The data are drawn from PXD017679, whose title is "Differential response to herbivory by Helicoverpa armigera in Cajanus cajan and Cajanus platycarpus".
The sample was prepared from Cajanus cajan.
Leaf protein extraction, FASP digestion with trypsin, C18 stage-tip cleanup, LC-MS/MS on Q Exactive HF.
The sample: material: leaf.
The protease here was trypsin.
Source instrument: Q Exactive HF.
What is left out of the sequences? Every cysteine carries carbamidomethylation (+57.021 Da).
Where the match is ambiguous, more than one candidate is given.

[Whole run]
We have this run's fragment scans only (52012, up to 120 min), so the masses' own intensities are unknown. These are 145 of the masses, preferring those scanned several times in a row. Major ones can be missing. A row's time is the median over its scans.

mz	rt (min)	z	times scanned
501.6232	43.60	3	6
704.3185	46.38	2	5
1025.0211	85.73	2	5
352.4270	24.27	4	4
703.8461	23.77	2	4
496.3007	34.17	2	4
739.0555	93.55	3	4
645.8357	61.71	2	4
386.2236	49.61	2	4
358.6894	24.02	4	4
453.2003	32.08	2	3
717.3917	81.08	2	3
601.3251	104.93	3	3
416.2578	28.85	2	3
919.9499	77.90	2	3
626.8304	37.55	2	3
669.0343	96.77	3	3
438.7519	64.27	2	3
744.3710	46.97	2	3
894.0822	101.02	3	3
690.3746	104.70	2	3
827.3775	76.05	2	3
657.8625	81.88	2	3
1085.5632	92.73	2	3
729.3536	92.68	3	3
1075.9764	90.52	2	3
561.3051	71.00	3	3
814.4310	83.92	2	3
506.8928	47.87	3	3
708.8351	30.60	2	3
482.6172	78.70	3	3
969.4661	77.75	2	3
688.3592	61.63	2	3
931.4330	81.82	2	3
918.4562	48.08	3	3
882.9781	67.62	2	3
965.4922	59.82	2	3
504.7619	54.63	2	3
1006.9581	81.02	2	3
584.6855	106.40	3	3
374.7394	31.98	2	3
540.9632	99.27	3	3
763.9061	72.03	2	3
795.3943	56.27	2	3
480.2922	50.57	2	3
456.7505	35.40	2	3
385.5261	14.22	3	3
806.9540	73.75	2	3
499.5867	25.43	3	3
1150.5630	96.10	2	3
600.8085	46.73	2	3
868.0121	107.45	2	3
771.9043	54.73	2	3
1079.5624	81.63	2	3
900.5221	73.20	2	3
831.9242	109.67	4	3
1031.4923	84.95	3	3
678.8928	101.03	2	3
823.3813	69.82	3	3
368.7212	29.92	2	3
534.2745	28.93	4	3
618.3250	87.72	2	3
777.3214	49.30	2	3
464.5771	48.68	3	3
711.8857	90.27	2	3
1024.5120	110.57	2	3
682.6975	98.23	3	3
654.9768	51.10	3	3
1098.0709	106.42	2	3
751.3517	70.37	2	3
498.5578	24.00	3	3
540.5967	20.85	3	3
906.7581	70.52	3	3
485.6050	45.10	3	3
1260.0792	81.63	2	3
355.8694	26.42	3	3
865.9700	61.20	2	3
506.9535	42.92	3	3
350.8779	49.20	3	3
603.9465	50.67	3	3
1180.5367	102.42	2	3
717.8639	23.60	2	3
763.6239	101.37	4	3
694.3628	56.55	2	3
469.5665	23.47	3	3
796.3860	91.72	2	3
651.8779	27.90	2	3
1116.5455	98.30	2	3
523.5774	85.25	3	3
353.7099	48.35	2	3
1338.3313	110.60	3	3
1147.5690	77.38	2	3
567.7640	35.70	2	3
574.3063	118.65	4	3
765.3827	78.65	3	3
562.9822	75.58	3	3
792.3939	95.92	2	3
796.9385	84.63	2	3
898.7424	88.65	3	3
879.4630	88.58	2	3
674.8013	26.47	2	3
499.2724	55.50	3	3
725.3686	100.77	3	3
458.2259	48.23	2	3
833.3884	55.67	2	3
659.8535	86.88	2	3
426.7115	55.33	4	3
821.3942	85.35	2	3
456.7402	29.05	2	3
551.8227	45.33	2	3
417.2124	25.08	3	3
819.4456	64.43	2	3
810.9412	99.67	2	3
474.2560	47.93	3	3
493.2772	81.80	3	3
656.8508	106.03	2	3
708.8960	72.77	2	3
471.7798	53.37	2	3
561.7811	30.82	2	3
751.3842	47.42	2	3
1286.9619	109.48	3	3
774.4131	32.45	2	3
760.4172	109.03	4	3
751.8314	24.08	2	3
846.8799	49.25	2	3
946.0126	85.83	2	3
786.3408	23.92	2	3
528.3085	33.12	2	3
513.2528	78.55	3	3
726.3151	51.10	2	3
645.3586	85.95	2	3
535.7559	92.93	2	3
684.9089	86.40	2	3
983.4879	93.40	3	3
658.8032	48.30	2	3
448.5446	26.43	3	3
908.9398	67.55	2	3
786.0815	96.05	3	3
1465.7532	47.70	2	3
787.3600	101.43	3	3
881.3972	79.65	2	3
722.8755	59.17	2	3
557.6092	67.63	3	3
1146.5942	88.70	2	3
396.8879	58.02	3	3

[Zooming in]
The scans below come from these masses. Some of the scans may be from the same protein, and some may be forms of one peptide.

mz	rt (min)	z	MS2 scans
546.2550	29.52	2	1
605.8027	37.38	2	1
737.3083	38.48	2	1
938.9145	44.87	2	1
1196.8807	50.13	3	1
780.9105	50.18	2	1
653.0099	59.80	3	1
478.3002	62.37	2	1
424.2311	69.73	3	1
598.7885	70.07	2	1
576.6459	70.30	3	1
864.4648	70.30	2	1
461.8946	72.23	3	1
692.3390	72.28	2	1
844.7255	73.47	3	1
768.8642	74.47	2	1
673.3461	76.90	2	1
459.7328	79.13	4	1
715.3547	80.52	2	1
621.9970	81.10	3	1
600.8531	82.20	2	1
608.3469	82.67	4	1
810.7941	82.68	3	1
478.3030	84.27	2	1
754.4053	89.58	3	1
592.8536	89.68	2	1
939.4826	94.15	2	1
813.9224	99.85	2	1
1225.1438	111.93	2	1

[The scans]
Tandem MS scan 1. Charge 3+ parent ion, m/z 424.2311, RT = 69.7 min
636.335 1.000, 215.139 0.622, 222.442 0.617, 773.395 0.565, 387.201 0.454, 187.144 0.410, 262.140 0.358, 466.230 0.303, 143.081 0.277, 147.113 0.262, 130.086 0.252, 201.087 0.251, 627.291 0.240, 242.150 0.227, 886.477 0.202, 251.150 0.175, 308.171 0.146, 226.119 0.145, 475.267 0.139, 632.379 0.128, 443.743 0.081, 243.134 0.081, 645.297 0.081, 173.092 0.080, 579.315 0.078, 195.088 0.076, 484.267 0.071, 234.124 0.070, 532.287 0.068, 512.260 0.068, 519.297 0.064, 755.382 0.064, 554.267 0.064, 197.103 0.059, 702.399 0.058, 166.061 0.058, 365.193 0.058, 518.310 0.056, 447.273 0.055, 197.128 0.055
Assigned peaks:
147.113 → y1
262.140 → y2
466.230 → y4
579.315 → y5
636.335 → y6
773.395 → y7
387.201 → y7²⁺
886.477 → y8
443.743 → y8²⁺
143.081 → b2
130.086 → y1-NH3
755.382 → y7-H2O
173.092 → internal AE-CO
195.088 → internal HG
201.087 → internal AE
215.139 → internal EI-CO
243.134 → internal EI
251.150 → internal LH
308.171 → internal LHG
365.193 → internal HGLG
Candidate sequences:
1. AAEILHGLGFDK (prob. 99%)

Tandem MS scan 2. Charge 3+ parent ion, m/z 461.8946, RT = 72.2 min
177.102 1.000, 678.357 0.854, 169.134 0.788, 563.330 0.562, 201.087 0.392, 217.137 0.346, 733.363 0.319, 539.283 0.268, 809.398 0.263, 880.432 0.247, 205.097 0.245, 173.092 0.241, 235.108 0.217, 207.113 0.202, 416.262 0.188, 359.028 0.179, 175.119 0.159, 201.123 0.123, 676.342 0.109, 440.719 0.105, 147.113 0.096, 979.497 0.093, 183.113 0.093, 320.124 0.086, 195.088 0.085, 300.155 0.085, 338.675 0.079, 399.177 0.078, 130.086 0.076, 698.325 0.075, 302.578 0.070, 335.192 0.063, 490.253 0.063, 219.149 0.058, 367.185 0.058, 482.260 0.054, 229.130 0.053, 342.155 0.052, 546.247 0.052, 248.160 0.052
Assigned peaks:
147.113 → y1
248.160 → y2
335.192 → y3
482.260 → y4
539.283 → y5
676.342 → y6
338.675 → y6²⁺
733.363 → y7
367.185 → y7²⁺
880.432 → y8
440.719 → y8²⁺
979.497 → y9
490.253 → y9²⁺
205.097 → b2
130.086 → y1-NH3
177.102 → a2
300.155 → internal AEV
342.155 → internal FGH
399.177 → internal FGHG
Candidate sequences:
1. GFAEVFGHGFSTK (prob. 99%)

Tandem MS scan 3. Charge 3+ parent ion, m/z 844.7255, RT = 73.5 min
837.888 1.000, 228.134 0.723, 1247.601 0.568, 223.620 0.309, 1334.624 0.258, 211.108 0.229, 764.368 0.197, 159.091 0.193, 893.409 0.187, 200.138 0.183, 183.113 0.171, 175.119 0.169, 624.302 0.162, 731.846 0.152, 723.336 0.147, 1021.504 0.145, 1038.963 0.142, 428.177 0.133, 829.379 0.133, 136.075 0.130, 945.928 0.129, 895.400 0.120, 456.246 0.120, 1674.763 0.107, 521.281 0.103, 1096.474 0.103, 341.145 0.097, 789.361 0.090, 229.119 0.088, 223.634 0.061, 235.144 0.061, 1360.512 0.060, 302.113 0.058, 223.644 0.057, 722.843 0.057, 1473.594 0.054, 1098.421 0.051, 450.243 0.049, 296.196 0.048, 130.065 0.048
Assigned peaks:
175.119 → y1
450.243 → y3
521.281 → y4
764.368 → y6
893.409 → y7
1021.504 → y8
1247.601 → y10
624.302 → y10²⁺
1334.624 → y11
731.846 → y12²⁺
789.361 → y13²⁺
1674.763 → y14
837.888 → y14²⁺
895.400 → y15²⁺
945.928 → y16²⁺
1038.963 → y17²⁺
1096.474 → y18²⁺
228.134 → b2
456.246 → b4
722.843 → y12-H2O²⁺
723.336 → y12-NH3²⁺
829.379 → y14-NH3²⁺
211.108 → b2-NH3
200.138 → a2
229.119 → internal LD
302.113 → internal DW
341.145 → internal PDQ
428.177 → internal PDQS
159.091 → immonium W
Candidate sequences:
1. LNLDWTDPDQSPEKENEAFQR (prob. 99%)

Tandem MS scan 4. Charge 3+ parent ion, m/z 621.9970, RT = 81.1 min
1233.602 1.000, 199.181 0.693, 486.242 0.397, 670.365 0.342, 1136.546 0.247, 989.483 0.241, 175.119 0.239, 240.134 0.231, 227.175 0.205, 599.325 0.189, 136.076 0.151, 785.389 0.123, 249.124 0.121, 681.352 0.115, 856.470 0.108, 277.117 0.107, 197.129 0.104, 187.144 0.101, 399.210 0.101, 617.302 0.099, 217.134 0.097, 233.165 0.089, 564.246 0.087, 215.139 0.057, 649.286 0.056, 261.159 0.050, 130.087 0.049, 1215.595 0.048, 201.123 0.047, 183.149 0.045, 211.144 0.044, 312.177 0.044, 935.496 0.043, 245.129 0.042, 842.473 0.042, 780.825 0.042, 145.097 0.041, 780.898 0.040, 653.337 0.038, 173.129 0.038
Assigned peaks:
175.119 → y1
312.177 → y2
399.210 → y3
486.242 → y4
599.325 → y5
670.365 → y6
785.389 → y7
989.483 → y9
1136.546 → y10
1233.602 → y11
617.302 → y11²⁺
681.352 → y12²⁺
227.175 → b2
653.337 → y6-NH3
1215.595 → y11-H2O
199.181 → a2
173.129 → internal LS-CO
201.123 → internal LS
217.134 → internal PF-CO
233.165 → internal IF-CO
245.129 → internal PF
249.124 → internal FE-CO
261.159 → internal IF
277.117 → internal FE
564.246 → internal PFGFD
Candidate sequences:
1. IIFEKPFGFDALSSHR (prob. 99%)

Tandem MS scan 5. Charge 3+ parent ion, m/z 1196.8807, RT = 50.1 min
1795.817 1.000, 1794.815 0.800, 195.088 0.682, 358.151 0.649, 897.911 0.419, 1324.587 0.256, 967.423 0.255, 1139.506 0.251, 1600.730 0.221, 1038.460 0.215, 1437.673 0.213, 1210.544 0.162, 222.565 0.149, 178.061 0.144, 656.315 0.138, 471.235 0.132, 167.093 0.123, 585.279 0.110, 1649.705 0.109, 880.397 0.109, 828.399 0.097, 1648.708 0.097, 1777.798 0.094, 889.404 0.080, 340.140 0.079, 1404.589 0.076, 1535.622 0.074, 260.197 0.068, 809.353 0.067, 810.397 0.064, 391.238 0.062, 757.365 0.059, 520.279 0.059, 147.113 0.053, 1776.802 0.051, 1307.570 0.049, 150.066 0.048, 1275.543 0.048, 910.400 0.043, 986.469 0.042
Assigned peaks: nothing assigned
Candidate sequences: unassigned

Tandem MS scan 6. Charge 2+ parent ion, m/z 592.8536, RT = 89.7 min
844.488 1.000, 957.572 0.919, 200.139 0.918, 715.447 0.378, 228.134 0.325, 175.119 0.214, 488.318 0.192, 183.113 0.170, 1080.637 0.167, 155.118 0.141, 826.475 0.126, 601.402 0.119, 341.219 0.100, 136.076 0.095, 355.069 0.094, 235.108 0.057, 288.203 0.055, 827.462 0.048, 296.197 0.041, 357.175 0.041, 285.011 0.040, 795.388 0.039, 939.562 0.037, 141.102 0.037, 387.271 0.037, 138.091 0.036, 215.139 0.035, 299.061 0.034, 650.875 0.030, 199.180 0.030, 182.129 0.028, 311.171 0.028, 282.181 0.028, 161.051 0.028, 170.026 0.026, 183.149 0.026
Assigned peaks:
175.119 → y1
288.203 → y2
387.271 → y3
488.318 → y4
601.402 → y5
715.447 → y6
844.488 → y7
957.572 → y8
228.134 → b2
341.219 → b3
826.475 → y7-H2O
827.462 → y7-NH3
939.562 → y8-H2O
200.139 → a2
215.139 → internal LT
357.175 → internal IEN
Candidate sequences:
1. NLIENLTVLR (prob. 99%)

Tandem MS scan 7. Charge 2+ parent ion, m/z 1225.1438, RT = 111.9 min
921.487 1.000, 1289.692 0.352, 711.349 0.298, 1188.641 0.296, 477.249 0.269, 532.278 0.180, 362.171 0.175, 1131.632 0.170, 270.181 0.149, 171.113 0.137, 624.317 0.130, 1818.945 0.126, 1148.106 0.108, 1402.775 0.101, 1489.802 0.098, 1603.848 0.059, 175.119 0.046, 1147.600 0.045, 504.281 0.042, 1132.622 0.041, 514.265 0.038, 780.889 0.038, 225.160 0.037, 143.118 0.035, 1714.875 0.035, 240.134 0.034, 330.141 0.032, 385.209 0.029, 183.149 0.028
Assigned peaks:
477.249 → y4
624.317 → y5
711.349 → y6
921.487 → y8
1131.632 → y10
1188.641 → y11
1289.692 → y12
1402.775 → y13
1489.802 → y14
1603.848 → y15
1818.945 → y17
171.113 → b2
270.181 → b3
532.278 → b5
1714.875 → y16-NH3
514.265 → b5-H2O
143.118 → a2
504.281 → a5
330.141 → internal SQN
362.171 → internal VFD
Candidate sequences:
1. AVVFDVSQNSITGPIPLSFGCLK (prob. 99%)

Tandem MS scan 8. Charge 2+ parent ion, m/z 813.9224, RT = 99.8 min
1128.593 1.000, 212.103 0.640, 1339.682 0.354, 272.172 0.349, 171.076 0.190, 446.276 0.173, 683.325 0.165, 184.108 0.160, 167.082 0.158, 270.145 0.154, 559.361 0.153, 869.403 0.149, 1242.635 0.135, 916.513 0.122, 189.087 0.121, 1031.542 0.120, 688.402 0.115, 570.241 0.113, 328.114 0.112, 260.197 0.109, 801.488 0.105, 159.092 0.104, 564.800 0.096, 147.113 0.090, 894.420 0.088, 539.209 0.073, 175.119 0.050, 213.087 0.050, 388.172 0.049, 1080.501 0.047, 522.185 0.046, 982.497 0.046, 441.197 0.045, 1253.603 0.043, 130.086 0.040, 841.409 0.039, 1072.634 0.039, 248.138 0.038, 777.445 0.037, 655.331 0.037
Assigned peaks:
147.113 → y1
260.197 → y2
446.276 → y3
559.361 → y4
688.402 → y5
801.488 → y6
916.513 → y7
1031.542 → y8
1128.593 → y9
564.800 → y9²⁺
1242.635 → y10
1339.682 → y11
189.087 → b2
130.086 → y1-NH3
171.076 → b2-H2O
270.145 → b3-H2O
184.108 → internal PN-CO
212.103 → internal PN
213.087 → internal PD
328.114 → internal PDD
441.197 → internal PDDI
539.209 → internal PNPDD
570.241 → internal PDDIE
683.325 → internal PDDIEL
159.092 → immonium W
Candidate sequences:
1. STVPNPDDIELWLK (prob. 99%)

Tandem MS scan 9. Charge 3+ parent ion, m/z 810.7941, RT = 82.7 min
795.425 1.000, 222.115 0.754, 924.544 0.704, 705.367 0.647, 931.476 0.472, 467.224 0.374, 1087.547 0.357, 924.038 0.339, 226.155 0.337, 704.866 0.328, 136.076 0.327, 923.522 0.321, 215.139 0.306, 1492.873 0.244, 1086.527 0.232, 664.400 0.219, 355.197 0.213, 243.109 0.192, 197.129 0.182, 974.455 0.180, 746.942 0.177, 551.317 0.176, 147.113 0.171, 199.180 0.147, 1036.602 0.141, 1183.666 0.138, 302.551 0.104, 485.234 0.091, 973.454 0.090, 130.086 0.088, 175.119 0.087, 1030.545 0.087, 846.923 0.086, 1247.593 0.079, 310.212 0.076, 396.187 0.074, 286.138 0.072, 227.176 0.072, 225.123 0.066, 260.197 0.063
Assigned peaks:
147.113 → y1
260.197 → y2
795.425 → y7
923.522 → y8
1036.602 → y9
1183.666 → y10
1492.873 → y13
746.942 → y13²⁺
924.038 → y16²⁺
485.234 → b5
130.086 → y1-NH3
225.123 → b2-H2O
396.187 → b4-H2O
467.224 → b5-H2O
215.139 → a2
243.109 → internal GNA
286.138 → internal PTS
310.212 → internal PVL
355.197 → internal PKE
551.317 → internal PKEPV
664.400 → internal PKEPVL
136.076 → immonium Y
924.544 → y16²⁺+i
Candidate sequences:
1. ELGNAVPKEPVLFLKPTSSYLK (prob. 90%)

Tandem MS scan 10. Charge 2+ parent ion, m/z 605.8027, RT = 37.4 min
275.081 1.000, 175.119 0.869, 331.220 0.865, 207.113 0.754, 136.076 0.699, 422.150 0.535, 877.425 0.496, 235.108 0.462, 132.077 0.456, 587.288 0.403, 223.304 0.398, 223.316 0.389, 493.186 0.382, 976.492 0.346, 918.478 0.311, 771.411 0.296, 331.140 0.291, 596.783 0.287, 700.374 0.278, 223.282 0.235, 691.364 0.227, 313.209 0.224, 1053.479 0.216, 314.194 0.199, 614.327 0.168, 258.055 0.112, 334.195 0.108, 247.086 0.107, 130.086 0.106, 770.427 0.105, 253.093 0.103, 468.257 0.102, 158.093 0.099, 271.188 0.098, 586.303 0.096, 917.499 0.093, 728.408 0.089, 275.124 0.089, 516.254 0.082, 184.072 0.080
Assigned peaks:
691.364 → y6
877.425 → y8
976.492 → y9
235.108 → b2
130.086 → y1-NH3
207.113 → a2
136.076 → immonium Y
Candidate sequences:
1. AYVGETESNLK (prob. 65%)

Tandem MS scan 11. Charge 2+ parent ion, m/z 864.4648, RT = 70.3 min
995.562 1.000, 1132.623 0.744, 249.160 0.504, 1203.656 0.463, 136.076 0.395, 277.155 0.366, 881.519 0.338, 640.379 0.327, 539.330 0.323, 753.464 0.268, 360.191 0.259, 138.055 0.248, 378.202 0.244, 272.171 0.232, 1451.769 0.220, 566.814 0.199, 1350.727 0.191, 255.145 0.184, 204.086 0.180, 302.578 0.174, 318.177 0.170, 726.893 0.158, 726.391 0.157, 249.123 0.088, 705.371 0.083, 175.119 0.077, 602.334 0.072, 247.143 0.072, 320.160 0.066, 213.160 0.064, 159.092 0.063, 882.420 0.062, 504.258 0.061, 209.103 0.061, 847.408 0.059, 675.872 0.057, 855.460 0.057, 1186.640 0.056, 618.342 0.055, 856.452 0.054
Assigned peaks:
175.119 → y1
272.171 → y2
539.330 → y5
640.379 → y6
753.464 → y7
881.519 → y8
995.562 → y9
1132.623 → y10
566.814 → y10²⁺
1203.656 → y11
602.334 → y11²⁺
1350.727 → y12
675.872 → y12²⁺
1451.769 → y13
726.391 → y13²⁺
277.155 → b2
378.202 → b3
847.408 → b7
255.145 → y2-NH3
1186.640 → y11-NH3
360.191 → b3-H2O
249.160 → a2
855.460 → p-H2O²⁺
209.103 → internal AH
249.123 → internal TF
320.160 → internal TFA
136.076 → immonium Y
726.893 → y13²⁺+i
Candidate sequences:
1. YLTFAHNQLTGPIPR (prob. 99%)

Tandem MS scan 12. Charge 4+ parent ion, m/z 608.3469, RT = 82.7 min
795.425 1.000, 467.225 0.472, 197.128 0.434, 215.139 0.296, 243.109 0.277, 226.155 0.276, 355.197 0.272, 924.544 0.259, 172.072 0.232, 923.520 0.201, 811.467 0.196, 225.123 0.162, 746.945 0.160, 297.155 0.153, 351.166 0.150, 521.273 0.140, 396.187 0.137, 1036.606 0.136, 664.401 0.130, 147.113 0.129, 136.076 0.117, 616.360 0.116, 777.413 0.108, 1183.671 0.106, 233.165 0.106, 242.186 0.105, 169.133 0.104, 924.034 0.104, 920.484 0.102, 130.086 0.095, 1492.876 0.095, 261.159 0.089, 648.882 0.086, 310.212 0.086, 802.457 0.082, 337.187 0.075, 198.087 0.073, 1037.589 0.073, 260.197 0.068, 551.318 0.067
The same neutral mass as scan 9, at another charge and at about the same time. The peaks in common include that scan's y2, y7, y8, y9, y10, y13, y13²⁺ and y16²⁺.
Assigned peaks:
147.113 → y1
260.197 → y2
795.425 → y7
923.520 → y8
1036.606 → y9
1183.671 → y10
648.882 → y11²⁺
1492.876 → y13
746.945 → y13²⁺
811.467 → y14²⁺
924.034 → y16²⁺
616.360 → y16³⁺
130.086 → y1-NH3
242.186 → y2-H2O
777.413 → y7-H2O
802.457 → y14-H2O²⁺
225.123 → b2-H2O
396.187 → b4-H2O
467.225 → b5-H2O
920.484 → b9-H2O
215.139 → a2
169.133 → internal VP-CO
172.072 → internal GN
197.128 → internal VP
226.155 → internal PK
233.165 → internal LF-CO
243.109 → internal GNA
261.159 → internal LF
310.212 → internal PVL
337.187 → internal PKE-H2O
355.197 → internal PKE
551.318 → internal PKEPV
664.401 → internal PKEPVL
136.076 → immonium Y
Candidate sequences:
1. ELGNAVPKEPVLFLKPTSSYLK (prob. 90%)

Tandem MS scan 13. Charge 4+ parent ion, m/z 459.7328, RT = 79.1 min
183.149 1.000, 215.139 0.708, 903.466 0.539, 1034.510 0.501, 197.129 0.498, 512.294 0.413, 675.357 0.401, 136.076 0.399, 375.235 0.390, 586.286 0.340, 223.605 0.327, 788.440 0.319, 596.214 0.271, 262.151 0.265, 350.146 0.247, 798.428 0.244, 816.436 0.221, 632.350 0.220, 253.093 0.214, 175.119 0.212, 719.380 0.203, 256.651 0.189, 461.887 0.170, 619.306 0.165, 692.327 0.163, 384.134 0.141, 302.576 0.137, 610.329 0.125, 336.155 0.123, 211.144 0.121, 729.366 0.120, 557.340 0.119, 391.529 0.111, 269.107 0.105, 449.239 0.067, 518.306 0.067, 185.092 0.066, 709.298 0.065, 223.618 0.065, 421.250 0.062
Assigned peaks:
175.119 → y1
262.151 → y2
375.235 → y3
512.294 → y4
256.651 → y4²⁺
675.357 → y5
788.440 → y6
903.466 → y7
1034.510 → y8
586.286 → y9²⁺
692.327 → y11²⁺
461.887 → y11³⁺
215.139 → a2
183.149 → internal LP-CO
211.144 → internal LP
253.093 → internal DH
269.107 → internal HM
350.146 → internal PDH
384.134 → internal DHM
596.214 → internal PDHMD
709.298 → internal PDHMDI
136.076 → immonium Y
Candidate sequences:
1. ELPIPDHMDIYHLSR (prob. 99%)

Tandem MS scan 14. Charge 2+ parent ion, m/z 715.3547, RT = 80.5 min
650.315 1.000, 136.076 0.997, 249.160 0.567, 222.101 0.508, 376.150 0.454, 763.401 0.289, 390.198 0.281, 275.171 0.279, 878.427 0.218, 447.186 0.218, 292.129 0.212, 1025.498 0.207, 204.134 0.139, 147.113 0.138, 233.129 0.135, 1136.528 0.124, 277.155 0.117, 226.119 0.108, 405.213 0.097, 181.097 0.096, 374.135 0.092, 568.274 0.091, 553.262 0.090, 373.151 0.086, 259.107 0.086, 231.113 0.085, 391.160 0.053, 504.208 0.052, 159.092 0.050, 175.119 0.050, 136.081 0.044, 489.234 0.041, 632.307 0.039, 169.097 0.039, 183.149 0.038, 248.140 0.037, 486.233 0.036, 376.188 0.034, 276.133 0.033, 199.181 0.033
Assigned peaks:
147.113 → y1
204.134 → y2
275.171 → y3
390.198 → y4
553.262 → y5
650.315 → y6
763.401 → y7
878.427 → y8
1025.498 → y9
277.155 → b2
405.213 → b3
632.307 → y6-H2O
1136.528 → y10-NH3
568.274 → y10-H2O²⁺
249.160 → a2
248.140 → internal QF-CO
276.133 → internal QF
292.129 → internal YQ
376.150 → internal PYD
376.188 → internal FDL
391.160 → internal QFD
447.186 → internal PYDA
489.234 → internal DLPY
504.208 → internal PYDAG
136.076 → immonium Y
Candidate sequences:
1. LYQFDLPYDAGK (prob. 99%)

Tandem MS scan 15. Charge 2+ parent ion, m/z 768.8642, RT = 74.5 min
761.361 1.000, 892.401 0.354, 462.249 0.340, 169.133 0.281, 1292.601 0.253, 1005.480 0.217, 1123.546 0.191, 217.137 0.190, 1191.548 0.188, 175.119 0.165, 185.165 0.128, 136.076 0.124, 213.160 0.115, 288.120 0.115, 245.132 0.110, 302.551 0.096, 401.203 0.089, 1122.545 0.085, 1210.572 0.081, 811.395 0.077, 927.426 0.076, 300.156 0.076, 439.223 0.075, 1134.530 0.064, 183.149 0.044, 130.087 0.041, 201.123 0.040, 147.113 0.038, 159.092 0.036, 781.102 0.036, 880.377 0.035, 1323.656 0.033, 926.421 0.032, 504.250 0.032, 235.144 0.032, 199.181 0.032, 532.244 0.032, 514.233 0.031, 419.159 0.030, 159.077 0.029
Assigned peaks:
175.119 → y1
462.249 → y4
761.361 → y7
892.401 → y8
1005.480 → y9
1134.530 → y10
1191.548 → y11
1292.601 → y12
245.132 → b2
532.244 → b5
514.233 → b5-H2O
217.137 → a2
504.250 → a5
159.077 → internal TG
288.120 → internal TGE
300.156 → internal GEL
401.203 → internal TGEL
419.159 → internal MTGE
Candidate sequences:
1. LMTGELMPSDGMVR (prob. 99%)

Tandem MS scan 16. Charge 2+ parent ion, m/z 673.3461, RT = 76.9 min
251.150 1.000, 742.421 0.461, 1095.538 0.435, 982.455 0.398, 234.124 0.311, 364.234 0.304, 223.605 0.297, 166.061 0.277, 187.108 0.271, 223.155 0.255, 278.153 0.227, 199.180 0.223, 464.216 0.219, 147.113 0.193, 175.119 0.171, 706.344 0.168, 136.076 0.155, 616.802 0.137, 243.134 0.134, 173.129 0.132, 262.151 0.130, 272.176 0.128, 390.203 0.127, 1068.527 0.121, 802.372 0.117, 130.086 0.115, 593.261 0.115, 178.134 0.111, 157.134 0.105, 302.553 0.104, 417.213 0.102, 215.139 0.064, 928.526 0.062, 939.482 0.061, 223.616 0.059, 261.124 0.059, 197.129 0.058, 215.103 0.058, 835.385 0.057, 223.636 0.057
Assigned peaks:
147.113 → y1
278.153 → y2
464.216 → y4
593.261 → y5
706.344 → y6
835.385 → y7
982.455 → y8
1095.538 → y9
616.802 → y10²⁺
251.150 → b2
364.234 → b3
1068.527 → b9
130.086 → y1-NH3
261.124 → y2-NH3
223.155 → a2
215.139 → internal EL-CO
243.134 → internal EL
390.203 → internal LFE
Candidate sequences:
1. LHLFELEGEMK (prob. 99%)

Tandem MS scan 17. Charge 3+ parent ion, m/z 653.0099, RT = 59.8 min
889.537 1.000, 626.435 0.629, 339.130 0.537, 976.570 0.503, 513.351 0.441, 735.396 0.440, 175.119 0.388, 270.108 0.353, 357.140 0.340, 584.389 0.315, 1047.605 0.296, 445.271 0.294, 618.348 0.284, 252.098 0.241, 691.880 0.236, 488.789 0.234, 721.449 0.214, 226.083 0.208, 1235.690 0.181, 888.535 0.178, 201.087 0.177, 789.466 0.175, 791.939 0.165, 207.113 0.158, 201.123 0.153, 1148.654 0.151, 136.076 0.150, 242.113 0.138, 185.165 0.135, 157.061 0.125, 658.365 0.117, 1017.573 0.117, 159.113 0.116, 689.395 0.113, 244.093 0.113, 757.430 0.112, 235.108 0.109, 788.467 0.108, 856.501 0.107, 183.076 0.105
Assigned peaks:
175.119 → y1
513.351 → y4
584.389 → y5
721.449 → y6
889.537 → y8
445.271 → y8²⁺
976.570 → y9
488.789 → y9²⁺
1047.605 → y10
1148.654 → y11
1235.690 → y12
618.348 → y12²⁺
691.880 → y13²⁺
735.396 → y14²⁺
791.939 → y15²⁺
201.087 → b2
183.076 → b2-H2O
270.108 → b3-H2O
357.140 → b4-H2O
201.123 → internal SL
207.113 → internal SF-CO
235.108 → internal SF
Candidate sequences:
1. [Acetyl]-ASSSLSFSTASPAHAPLKR (prob. 99%)

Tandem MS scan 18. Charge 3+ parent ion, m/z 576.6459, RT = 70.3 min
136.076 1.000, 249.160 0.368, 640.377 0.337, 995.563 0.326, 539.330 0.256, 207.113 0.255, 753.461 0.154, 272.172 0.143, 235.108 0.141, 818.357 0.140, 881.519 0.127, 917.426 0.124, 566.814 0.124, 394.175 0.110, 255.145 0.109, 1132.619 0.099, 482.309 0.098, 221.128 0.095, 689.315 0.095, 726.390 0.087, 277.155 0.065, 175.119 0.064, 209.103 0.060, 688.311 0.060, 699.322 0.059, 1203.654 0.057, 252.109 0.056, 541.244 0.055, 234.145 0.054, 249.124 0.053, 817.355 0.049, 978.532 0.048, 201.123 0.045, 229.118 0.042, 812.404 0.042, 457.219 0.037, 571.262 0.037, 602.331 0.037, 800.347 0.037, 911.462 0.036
The same neutral mass as scan 11, in a different charge state and at about the same time. Shared peaks include scan 11's y7, y8, y9, y10, y10²⁺, y11, y11²⁺ and y13²⁺.
Assigned peaks:
175.119 → y1
272.172 → y2
482.309 → y4
539.330 → y5
640.377 → y6
753.461 → y7
881.519 → y8
995.563 → y9
1132.619 → y10
566.814 → y10²⁺
1203.654 → y11
602.331 → y11²⁺
726.390 → y13²⁺
277.155 → b2
255.145 → y2-NH3
978.532 → y9-NH3
249.160 → a2
209.103 → internal AH
221.128 → internal TF-CO
249.124 → internal TF
252.109 → internal HN
457.219 → internal TFAH
136.076 → immonium Y
Candidate sequences:
1. YLTFAHNQLTGPIPR (prob. 99%)
Likely interfering peptide: AYVEFFCSK [z=2] - y2 234.145, b2 235.108, y3 394.175, y4 541.244, y5 688.311, y6 817.355

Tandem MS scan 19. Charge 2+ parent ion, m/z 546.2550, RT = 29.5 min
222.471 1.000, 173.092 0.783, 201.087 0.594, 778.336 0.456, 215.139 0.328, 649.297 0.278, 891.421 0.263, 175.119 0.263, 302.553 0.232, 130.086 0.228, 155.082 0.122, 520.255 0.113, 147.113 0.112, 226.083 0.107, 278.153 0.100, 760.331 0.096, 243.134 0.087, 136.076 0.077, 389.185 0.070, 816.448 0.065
Assigned peaks:
147.113 → y1
278.153 → y2
520.255 → y4
649.297 → y5
778.336 → y6
891.421 → y7
201.087 → b2
130.086 → y1-NH3
389.185 → y3-NH3
760.331 → y6-H2O
173.092 → a2
215.139 → internal EL-CO
243.134 → internal EL
Candidate sequences:
1. AELEENQMK (prob. 99%)

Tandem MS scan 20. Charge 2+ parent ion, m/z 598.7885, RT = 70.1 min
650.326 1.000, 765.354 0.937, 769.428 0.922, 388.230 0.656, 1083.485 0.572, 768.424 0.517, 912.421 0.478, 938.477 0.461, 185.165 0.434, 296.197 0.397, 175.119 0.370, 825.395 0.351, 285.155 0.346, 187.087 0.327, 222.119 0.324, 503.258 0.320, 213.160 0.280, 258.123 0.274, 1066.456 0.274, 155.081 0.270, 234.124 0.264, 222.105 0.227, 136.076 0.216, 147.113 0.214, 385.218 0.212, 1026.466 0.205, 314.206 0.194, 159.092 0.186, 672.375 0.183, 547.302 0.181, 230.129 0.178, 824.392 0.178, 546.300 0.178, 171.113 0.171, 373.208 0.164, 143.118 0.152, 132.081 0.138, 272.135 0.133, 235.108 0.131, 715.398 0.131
Assigned peaks:
175.119 → y1
388.230 → y3
503.258 → y4
650.326 → y5
765.354 → y6
912.421 → y7
1026.466 → y8
1083.485 → y9
171.113 → b2
285.155 → b3
272.135 → y2-NH3
1066.456 → y9-NH3
143.118 → a2
Candidate sequences:
1. LGNFDFDVNR (prob. 99%)

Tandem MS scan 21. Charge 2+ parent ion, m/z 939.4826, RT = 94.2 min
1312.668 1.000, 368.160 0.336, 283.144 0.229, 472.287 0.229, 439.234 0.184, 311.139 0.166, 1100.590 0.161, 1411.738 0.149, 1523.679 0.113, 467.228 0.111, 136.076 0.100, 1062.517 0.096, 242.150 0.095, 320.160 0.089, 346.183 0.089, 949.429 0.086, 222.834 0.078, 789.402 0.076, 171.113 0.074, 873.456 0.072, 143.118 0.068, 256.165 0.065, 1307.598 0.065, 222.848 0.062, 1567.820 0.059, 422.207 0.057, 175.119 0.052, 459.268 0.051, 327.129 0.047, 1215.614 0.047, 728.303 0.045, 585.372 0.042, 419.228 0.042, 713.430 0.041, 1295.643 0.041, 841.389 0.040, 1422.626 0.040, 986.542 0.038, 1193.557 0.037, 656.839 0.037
Assigned peaks:
175.119 → y1
472.287 → y4
585.372 → y5
713.430 → y6
873.456 → y7
986.542 → y8
1100.590 → y9
1215.614 → y10
1312.668 → y11
656.839 → y11²⁺
1411.738 → y12
1567.820 → y14
311.139 → b2
368.160 → b3
467.228 → b4
1295.643 → y11-NH3
283.144 → a2
439.234 → a4
242.150 → internal QI
256.165 → internal GVV
320.160 → internal YGV
327.129 → internal PDN
419.228 → internal YGVV
728.303 → internal PDNLCQ
136.076 → immonium Y
Candidate sequences:
1. FYGVVPDNLCQIPSLR (prob. 99%)

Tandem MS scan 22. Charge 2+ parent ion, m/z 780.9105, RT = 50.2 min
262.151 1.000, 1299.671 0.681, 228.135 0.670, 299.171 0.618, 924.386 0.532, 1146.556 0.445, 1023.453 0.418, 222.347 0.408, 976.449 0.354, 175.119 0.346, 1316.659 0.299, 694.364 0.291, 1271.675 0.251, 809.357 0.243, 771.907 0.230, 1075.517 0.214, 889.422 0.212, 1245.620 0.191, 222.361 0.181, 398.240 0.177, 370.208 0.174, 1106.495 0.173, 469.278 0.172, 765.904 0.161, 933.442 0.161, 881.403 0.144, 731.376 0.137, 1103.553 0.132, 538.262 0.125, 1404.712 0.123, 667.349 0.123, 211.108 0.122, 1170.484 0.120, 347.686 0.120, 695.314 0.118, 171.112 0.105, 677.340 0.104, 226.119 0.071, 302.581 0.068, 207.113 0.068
Assigned peaks:
175.119 → y1
262.151 → y2
538.262 → y4
694.364 → y5
667.349 → y12²⁺
731.376 → y13²⁺
228.135 → b2
299.171 → b3
398.240 → b4
469.278 → b5
1299.671 → b12
677.340 → y5-NH3
889.422 → y7-NH3
976.449 → y8-NH3
1075.517 → y9-NH3
1146.556 → y10-NH3
1245.620 → y11-NH3
1316.659 → y12-NH3
211.108 → b2-NH3
1271.675 → a12
771.907 → p-H2O²⁺
171.112 → internal AV
370.208 → internal QAVA
Candidate sequences:
1. VQAVAVSPDRFESR (prob. 99%)
Likely interfering peptide: GVSFM[Oxidation]VDNCSTTAR [z=2] - y6 695.314, y7 809.357, y8 924.386, y9 1023.453, y10 1170.484

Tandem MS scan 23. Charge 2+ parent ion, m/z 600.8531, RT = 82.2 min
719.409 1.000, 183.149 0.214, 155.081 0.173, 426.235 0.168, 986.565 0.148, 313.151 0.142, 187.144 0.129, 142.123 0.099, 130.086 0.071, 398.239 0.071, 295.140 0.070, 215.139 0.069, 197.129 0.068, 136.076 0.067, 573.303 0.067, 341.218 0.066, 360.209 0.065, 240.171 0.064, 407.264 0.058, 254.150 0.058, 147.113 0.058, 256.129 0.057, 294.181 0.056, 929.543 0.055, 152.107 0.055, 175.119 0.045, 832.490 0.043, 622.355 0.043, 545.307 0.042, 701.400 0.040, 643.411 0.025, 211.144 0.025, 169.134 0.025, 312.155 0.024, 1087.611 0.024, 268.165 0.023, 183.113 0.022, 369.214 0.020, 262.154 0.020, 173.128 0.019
Assigned peaks:
147.113 → y1
294.181 → y2
407.264 → y3
622.355 → y5
719.409 → y6
360.209 → y6²⁺
832.490 → y7
929.543 → y8
986.565 → y9
1087.611 → y10
215.139 → b2
369.214 → b4
130.086 → y1-NH3
701.400 → y6-H2O
197.129 → b2-H2O
254.150 → b3-H2O
187.144 → a2
341.218 → a4
155.081 → internal GP
183.149 → internal PI-CO
211.144 → internal PI
256.129 → internal TGP
268.165 → internal GPI
295.140 → internal PSQ-H2O
313.151 → internal PSQ
426.235 → internal IPSQ
573.303 → internal PSQLF
Candidate sequences:
1. LTGPIPSQLFK (prob. 99%)

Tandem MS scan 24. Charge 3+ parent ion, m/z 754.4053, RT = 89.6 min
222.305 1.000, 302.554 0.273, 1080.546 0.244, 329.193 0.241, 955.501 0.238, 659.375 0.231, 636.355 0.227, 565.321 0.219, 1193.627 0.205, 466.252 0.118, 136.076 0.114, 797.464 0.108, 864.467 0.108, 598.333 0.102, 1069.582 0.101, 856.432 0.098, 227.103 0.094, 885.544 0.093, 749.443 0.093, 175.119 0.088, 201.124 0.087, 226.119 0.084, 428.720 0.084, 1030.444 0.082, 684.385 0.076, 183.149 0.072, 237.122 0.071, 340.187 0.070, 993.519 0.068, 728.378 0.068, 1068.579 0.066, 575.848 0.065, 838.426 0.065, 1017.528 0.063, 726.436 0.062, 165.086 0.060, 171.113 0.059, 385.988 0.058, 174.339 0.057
Assigned peaks:
175.119 → y1
329.193 → y3
466.252 → y4
565.321 → y5
636.355 → y6
749.443 → y7
864.467 → y8
993.519 → y9
1080.546 → y10
1193.627 → y11
728.378 → b6
856.432 → b7
428.720 → b7²⁺
955.501 → b8
1068.579 → b9
838.426 → b7-H2O
237.122 → a2
171.113 → internal AV
201.124 → internal LS
136.076 → immonium Y
Candidate sequences:
1. TYIHNVQVILSEDLAVHPGR (prob. 99%)

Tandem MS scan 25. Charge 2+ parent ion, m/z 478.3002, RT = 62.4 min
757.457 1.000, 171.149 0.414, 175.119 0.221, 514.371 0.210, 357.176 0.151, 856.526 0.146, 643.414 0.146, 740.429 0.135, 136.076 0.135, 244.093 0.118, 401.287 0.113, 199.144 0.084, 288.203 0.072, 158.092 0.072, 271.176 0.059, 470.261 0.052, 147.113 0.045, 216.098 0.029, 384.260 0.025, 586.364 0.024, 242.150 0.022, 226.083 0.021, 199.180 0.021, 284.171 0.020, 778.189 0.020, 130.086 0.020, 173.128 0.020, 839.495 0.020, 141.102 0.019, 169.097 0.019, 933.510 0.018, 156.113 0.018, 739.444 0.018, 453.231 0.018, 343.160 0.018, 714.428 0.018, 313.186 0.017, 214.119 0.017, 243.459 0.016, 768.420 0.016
Assigned peaks:
175.119 → y1
288.203 → y2
401.287 → y3
514.371 → y4
643.414 → y5
757.457 → y6
856.526 → y7
199.144 → b2
313.186 → b3
158.092 → y1-NH3
271.176 → y2-NH3
384.260 → y3-NH3
739.444 → y6-H2O
740.429 → y6-NH3
839.495 → y7-NH3
171.149 → a2
214.119 → internal VN
216.098 → internal NE-CO
226.083 → internal NE-H2O
244.093 → internal NE
343.160 → internal VNE
357.176 → internal NEL
470.261 → internal NELI
Candidate sequences:
1. VVNELILR (prob. 99%)

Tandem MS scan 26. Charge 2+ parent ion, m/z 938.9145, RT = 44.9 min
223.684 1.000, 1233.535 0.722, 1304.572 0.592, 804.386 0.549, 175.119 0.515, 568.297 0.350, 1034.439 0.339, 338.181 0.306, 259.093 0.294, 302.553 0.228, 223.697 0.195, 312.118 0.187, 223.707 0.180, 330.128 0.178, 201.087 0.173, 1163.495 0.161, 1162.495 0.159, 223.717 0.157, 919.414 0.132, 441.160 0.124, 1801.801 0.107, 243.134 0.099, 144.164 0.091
Assigned peaks:
175.119 → y1
804.386 → y8
919.414 → y9
1034.439 → y10
1162.495 → y11
1233.535 → y12
1304.572 → y13
201.087 → b2
330.128 → b3
312.118 → b3-H2O
441.160 → b4-H2O
243.134 → internal EL
259.093 → internal EE
1163.495 → y11+i
Candidate sequences:
1. EAEELAAQDDGGGESLER with an M+1 precursor (prob. 99%)

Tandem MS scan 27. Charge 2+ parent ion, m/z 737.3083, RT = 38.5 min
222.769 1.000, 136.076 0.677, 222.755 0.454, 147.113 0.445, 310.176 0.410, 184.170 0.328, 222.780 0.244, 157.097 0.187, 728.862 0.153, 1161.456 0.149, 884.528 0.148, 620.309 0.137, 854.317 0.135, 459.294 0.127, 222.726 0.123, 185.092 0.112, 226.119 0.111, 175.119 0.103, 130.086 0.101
Assigned peaks:
147.113 → y1
310.176 → y2
620.309 → y4
1161.456 → y8
185.092 → b2
854.317 → b7
130.086 → y1-NH3
157.097 → a2
226.119 → internal PQ
136.076 → immonium Y
Candidate sequences:
1. SPQECHDFYYK (prob. 90%)

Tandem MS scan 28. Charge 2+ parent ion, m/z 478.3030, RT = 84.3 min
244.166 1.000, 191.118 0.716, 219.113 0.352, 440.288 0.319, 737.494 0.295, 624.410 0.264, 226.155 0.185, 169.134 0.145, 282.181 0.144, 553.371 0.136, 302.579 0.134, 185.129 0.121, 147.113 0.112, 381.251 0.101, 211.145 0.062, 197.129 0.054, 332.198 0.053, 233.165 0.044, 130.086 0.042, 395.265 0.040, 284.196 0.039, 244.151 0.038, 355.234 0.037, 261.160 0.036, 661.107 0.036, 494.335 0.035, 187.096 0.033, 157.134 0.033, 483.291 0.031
Assigned peaks:
147.113 → y1
244.166 → y2
440.288 → y4
553.371 → y5
624.410 → y6
737.494 → y7
219.113 → b2
332.198 → b3
130.086 → y1-NH3
226.155 → y2-H2O
191.118 → a2
157.134 → internal LA-CO
169.134 → internal PV-CO
185.129 → internal LA
197.129 → internal PV
211.145 → internal LP
233.165 → internal FL-CO
261.160 → internal FL
282.181 → internal ALP
381.251 → internal ALPV
395.265 → internal LALP
Candidate sequences:
1. AFLALPVPK (prob. 99%)

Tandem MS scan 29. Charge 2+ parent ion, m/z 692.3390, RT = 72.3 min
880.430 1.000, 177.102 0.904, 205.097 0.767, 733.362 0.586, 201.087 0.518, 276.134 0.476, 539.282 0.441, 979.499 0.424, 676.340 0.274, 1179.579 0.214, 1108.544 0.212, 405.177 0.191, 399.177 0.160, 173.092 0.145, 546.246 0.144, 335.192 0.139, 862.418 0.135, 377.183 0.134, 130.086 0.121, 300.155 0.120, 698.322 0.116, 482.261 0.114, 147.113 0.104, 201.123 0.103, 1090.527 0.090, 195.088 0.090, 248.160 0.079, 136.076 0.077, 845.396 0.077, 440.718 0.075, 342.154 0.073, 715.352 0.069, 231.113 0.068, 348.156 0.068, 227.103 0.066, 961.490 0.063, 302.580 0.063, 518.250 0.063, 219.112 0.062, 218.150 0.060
Same neutral mass as scan 2, at another charge and at about the same time. Shared peaks include that scan's y3, y4, y5, y6, y7, y8, y8²⁺ and y9.
Assigned peaks:
147.113 → y1
248.160 → y2
335.192 → y3
482.261 → y4
539.282 → y5
676.340 → y6
733.362 → y7
880.430 → y8
440.718 → y8²⁺
979.499 → y9
1108.544 → y10
1179.579 → y11
205.097 → b2
276.134 → b3
405.177 → b4
845.396 → b8
130.086 → y1-NH3
715.352 → y7-H2O
862.418 → y8-H2O
961.490 → y9-H2O
1090.527 → y10-H2O
177.102 → a2
377.183 → a4
173.092 → internal AE-CO
195.088 → internal GH
201.087 → internal AE
219.112 → internal FA
300.155 → internal AEV
342.154 → internal FGH
348.156 → internal FAE
399.177 → internal FGHG
Candidate sequences:
1. GFAEVFGHGFSTK (prob. 99%)

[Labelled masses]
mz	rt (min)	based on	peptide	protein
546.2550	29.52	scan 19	AELEENQMK	a variant or close relative of ABC transporter F family member 1 (A0A151TND6)
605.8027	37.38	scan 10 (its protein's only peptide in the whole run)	AYVGETESNLK (uncertain)	Receptor-like protein kinase At5g24010 family (A0A151QZL3), if the peptide is right (rests on one peptide)
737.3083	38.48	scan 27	SPQECHDFYYK	Cell wall hydroxyproline-rich glycoprotein (A0A151RJ60)
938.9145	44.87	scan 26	EAEELAAQDDGGGESLER with an M+1 precursor	ABC transporter F family member 1 (A0A151TND6)
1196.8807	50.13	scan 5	unlabelled	-
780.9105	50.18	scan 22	VQAVAVSPDRFESR	Uncharacterized protein (A0A151UBP9)
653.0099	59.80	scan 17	[Acetyl]-ASSSLSFSTASPAHAPLKR	Uncharacterized protein (A0A151UBP9)
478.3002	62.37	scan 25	VVNELILR	Glucose-6-phosphate 1-dehydrogenase (A0A151TX26)
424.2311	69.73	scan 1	AAEILHGLGFDK	ABC transporter F family member 1 (A0A151TND6)
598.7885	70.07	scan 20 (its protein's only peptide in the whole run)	LGNFDFDVNR	Uncharacterized protein (A0A151TBP9) (rests on one peptide)
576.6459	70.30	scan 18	YLTFAHNQLTGPIPR	Cell wall hydroxyproline-rich glycoprotein (A0A151RJ60)
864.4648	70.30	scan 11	YLTFAHNQLTGPIPR	Cell wall hydroxyproline-rich glycoprotein (A0A151RJ60)
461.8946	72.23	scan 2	GFAEVFGHGFSTK	Uncharacterized protein (A0A151UBP9)
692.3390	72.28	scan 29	GFAEVFGHGFSTK	Uncharacterized protein (A0A151UBP9)
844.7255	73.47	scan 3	LNLDWTDPDQSPEKENEAFQR	Uncharacterized protein (A0A151UBP9)
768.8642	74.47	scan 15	LMTGELMPSDGMVR	ABC transporter F family member 1 (A0A151TND6)
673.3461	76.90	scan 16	LHLFELEGEMK	Uncharacterized protein (A0A151UBP9)
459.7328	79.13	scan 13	ELPIPDHMDIYHLSR	ABC transporter F family member 1 (A0A151TND6)
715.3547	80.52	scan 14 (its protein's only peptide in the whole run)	LYQFDLPYDAGK	Nuclear pore complex protein Nup133 family (A0A151U2I4) (rests on one peptide)
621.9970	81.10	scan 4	IIFEKPFGFDALSSHR	Glucose-6-phosphate 1-dehydrogenase (A0A151TX26)
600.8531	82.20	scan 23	LTGPIPSQLFK	Cell wall hydroxyproline-rich glycoprotein (A0A151RJ60)
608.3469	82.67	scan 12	ELGNAVPKEPVLFLKPTSSYLK	Fumarylacetoacetate hydrolase domain-containing protein 1 isogeny (A0A151STN2)
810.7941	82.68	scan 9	ELGNAVPKEPVLFLKPTSSYLK	Fumarylacetoacetate hydrolase domain-containing protein 1 isogeny (A0A151STN2)
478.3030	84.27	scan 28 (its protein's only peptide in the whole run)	AFLALPVPK	Small ribosomal subunit protein uS17c (A0A151QT12) (rests on one peptide)
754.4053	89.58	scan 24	TYIHNVQVILSEDLAVHPGR	Glucose-6-phosphate 1-dehydrogenase (A0A151TX26)
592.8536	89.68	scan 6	NLIENLTVLR	Glucose-6-phosphate 1-dehydrogenase (A0A151TX26)
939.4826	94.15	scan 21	FYGVVPDNLCQIPSLR	Cell wall hydroxyproline-rich glycoprotein (A0A151RJ60)
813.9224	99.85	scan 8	STVPNPDDIELWLK	Fumarylacetoacetate hydrolase domain-containing protein 1 isogeny (A0A151STN2)
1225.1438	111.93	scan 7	AVVFDVSQNSITGPIPLSFGCLK	Cell wall hydroxyproline-rich glycoprotein (A0A151RJ60)

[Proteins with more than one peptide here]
- Scans 1, 13, 15, 19 and 26: 5 peptides of ABC transporter F family member 1 (KK1_022206, A0A151TND6) or of its close relatives.
- Scans 2, 3, 16, 17, 22 and 29: 5 peptides of Uncharacterized protein (KK1_021003, A0A151UBP9). These scans cover residues 2-20, 85-97, 172-192, 246-256 and 276-289 of its 341 residues.
- Scans 4, 6, 24 and 25: 4 peptides of Glucose-6-phosphate 1-dehydrogenase (KK1_010877, A0A151TX26). These scans cover residues 281-296, 320-329, 342-361 and 495-502 of its 614 residues.
- Scans 7, 11, 18, 21, 23 and 27: 5 peptides of Cell wall hydroxyproline-rich glycoprotein (KK1_036011, A0A151RJ60). These scans cover residues 208-218, 246-260, 292-314, 326-341 and 384-394 of its 443 residues.
- Scans 8, 9 and 12: 2 peptides of Fumarylacetoacetate hydrolase domain-containing protein 1 isogeny (KK1_004410, A0A151STN2). These scans cover residues 27-48 and 132-145 of its 222 residues.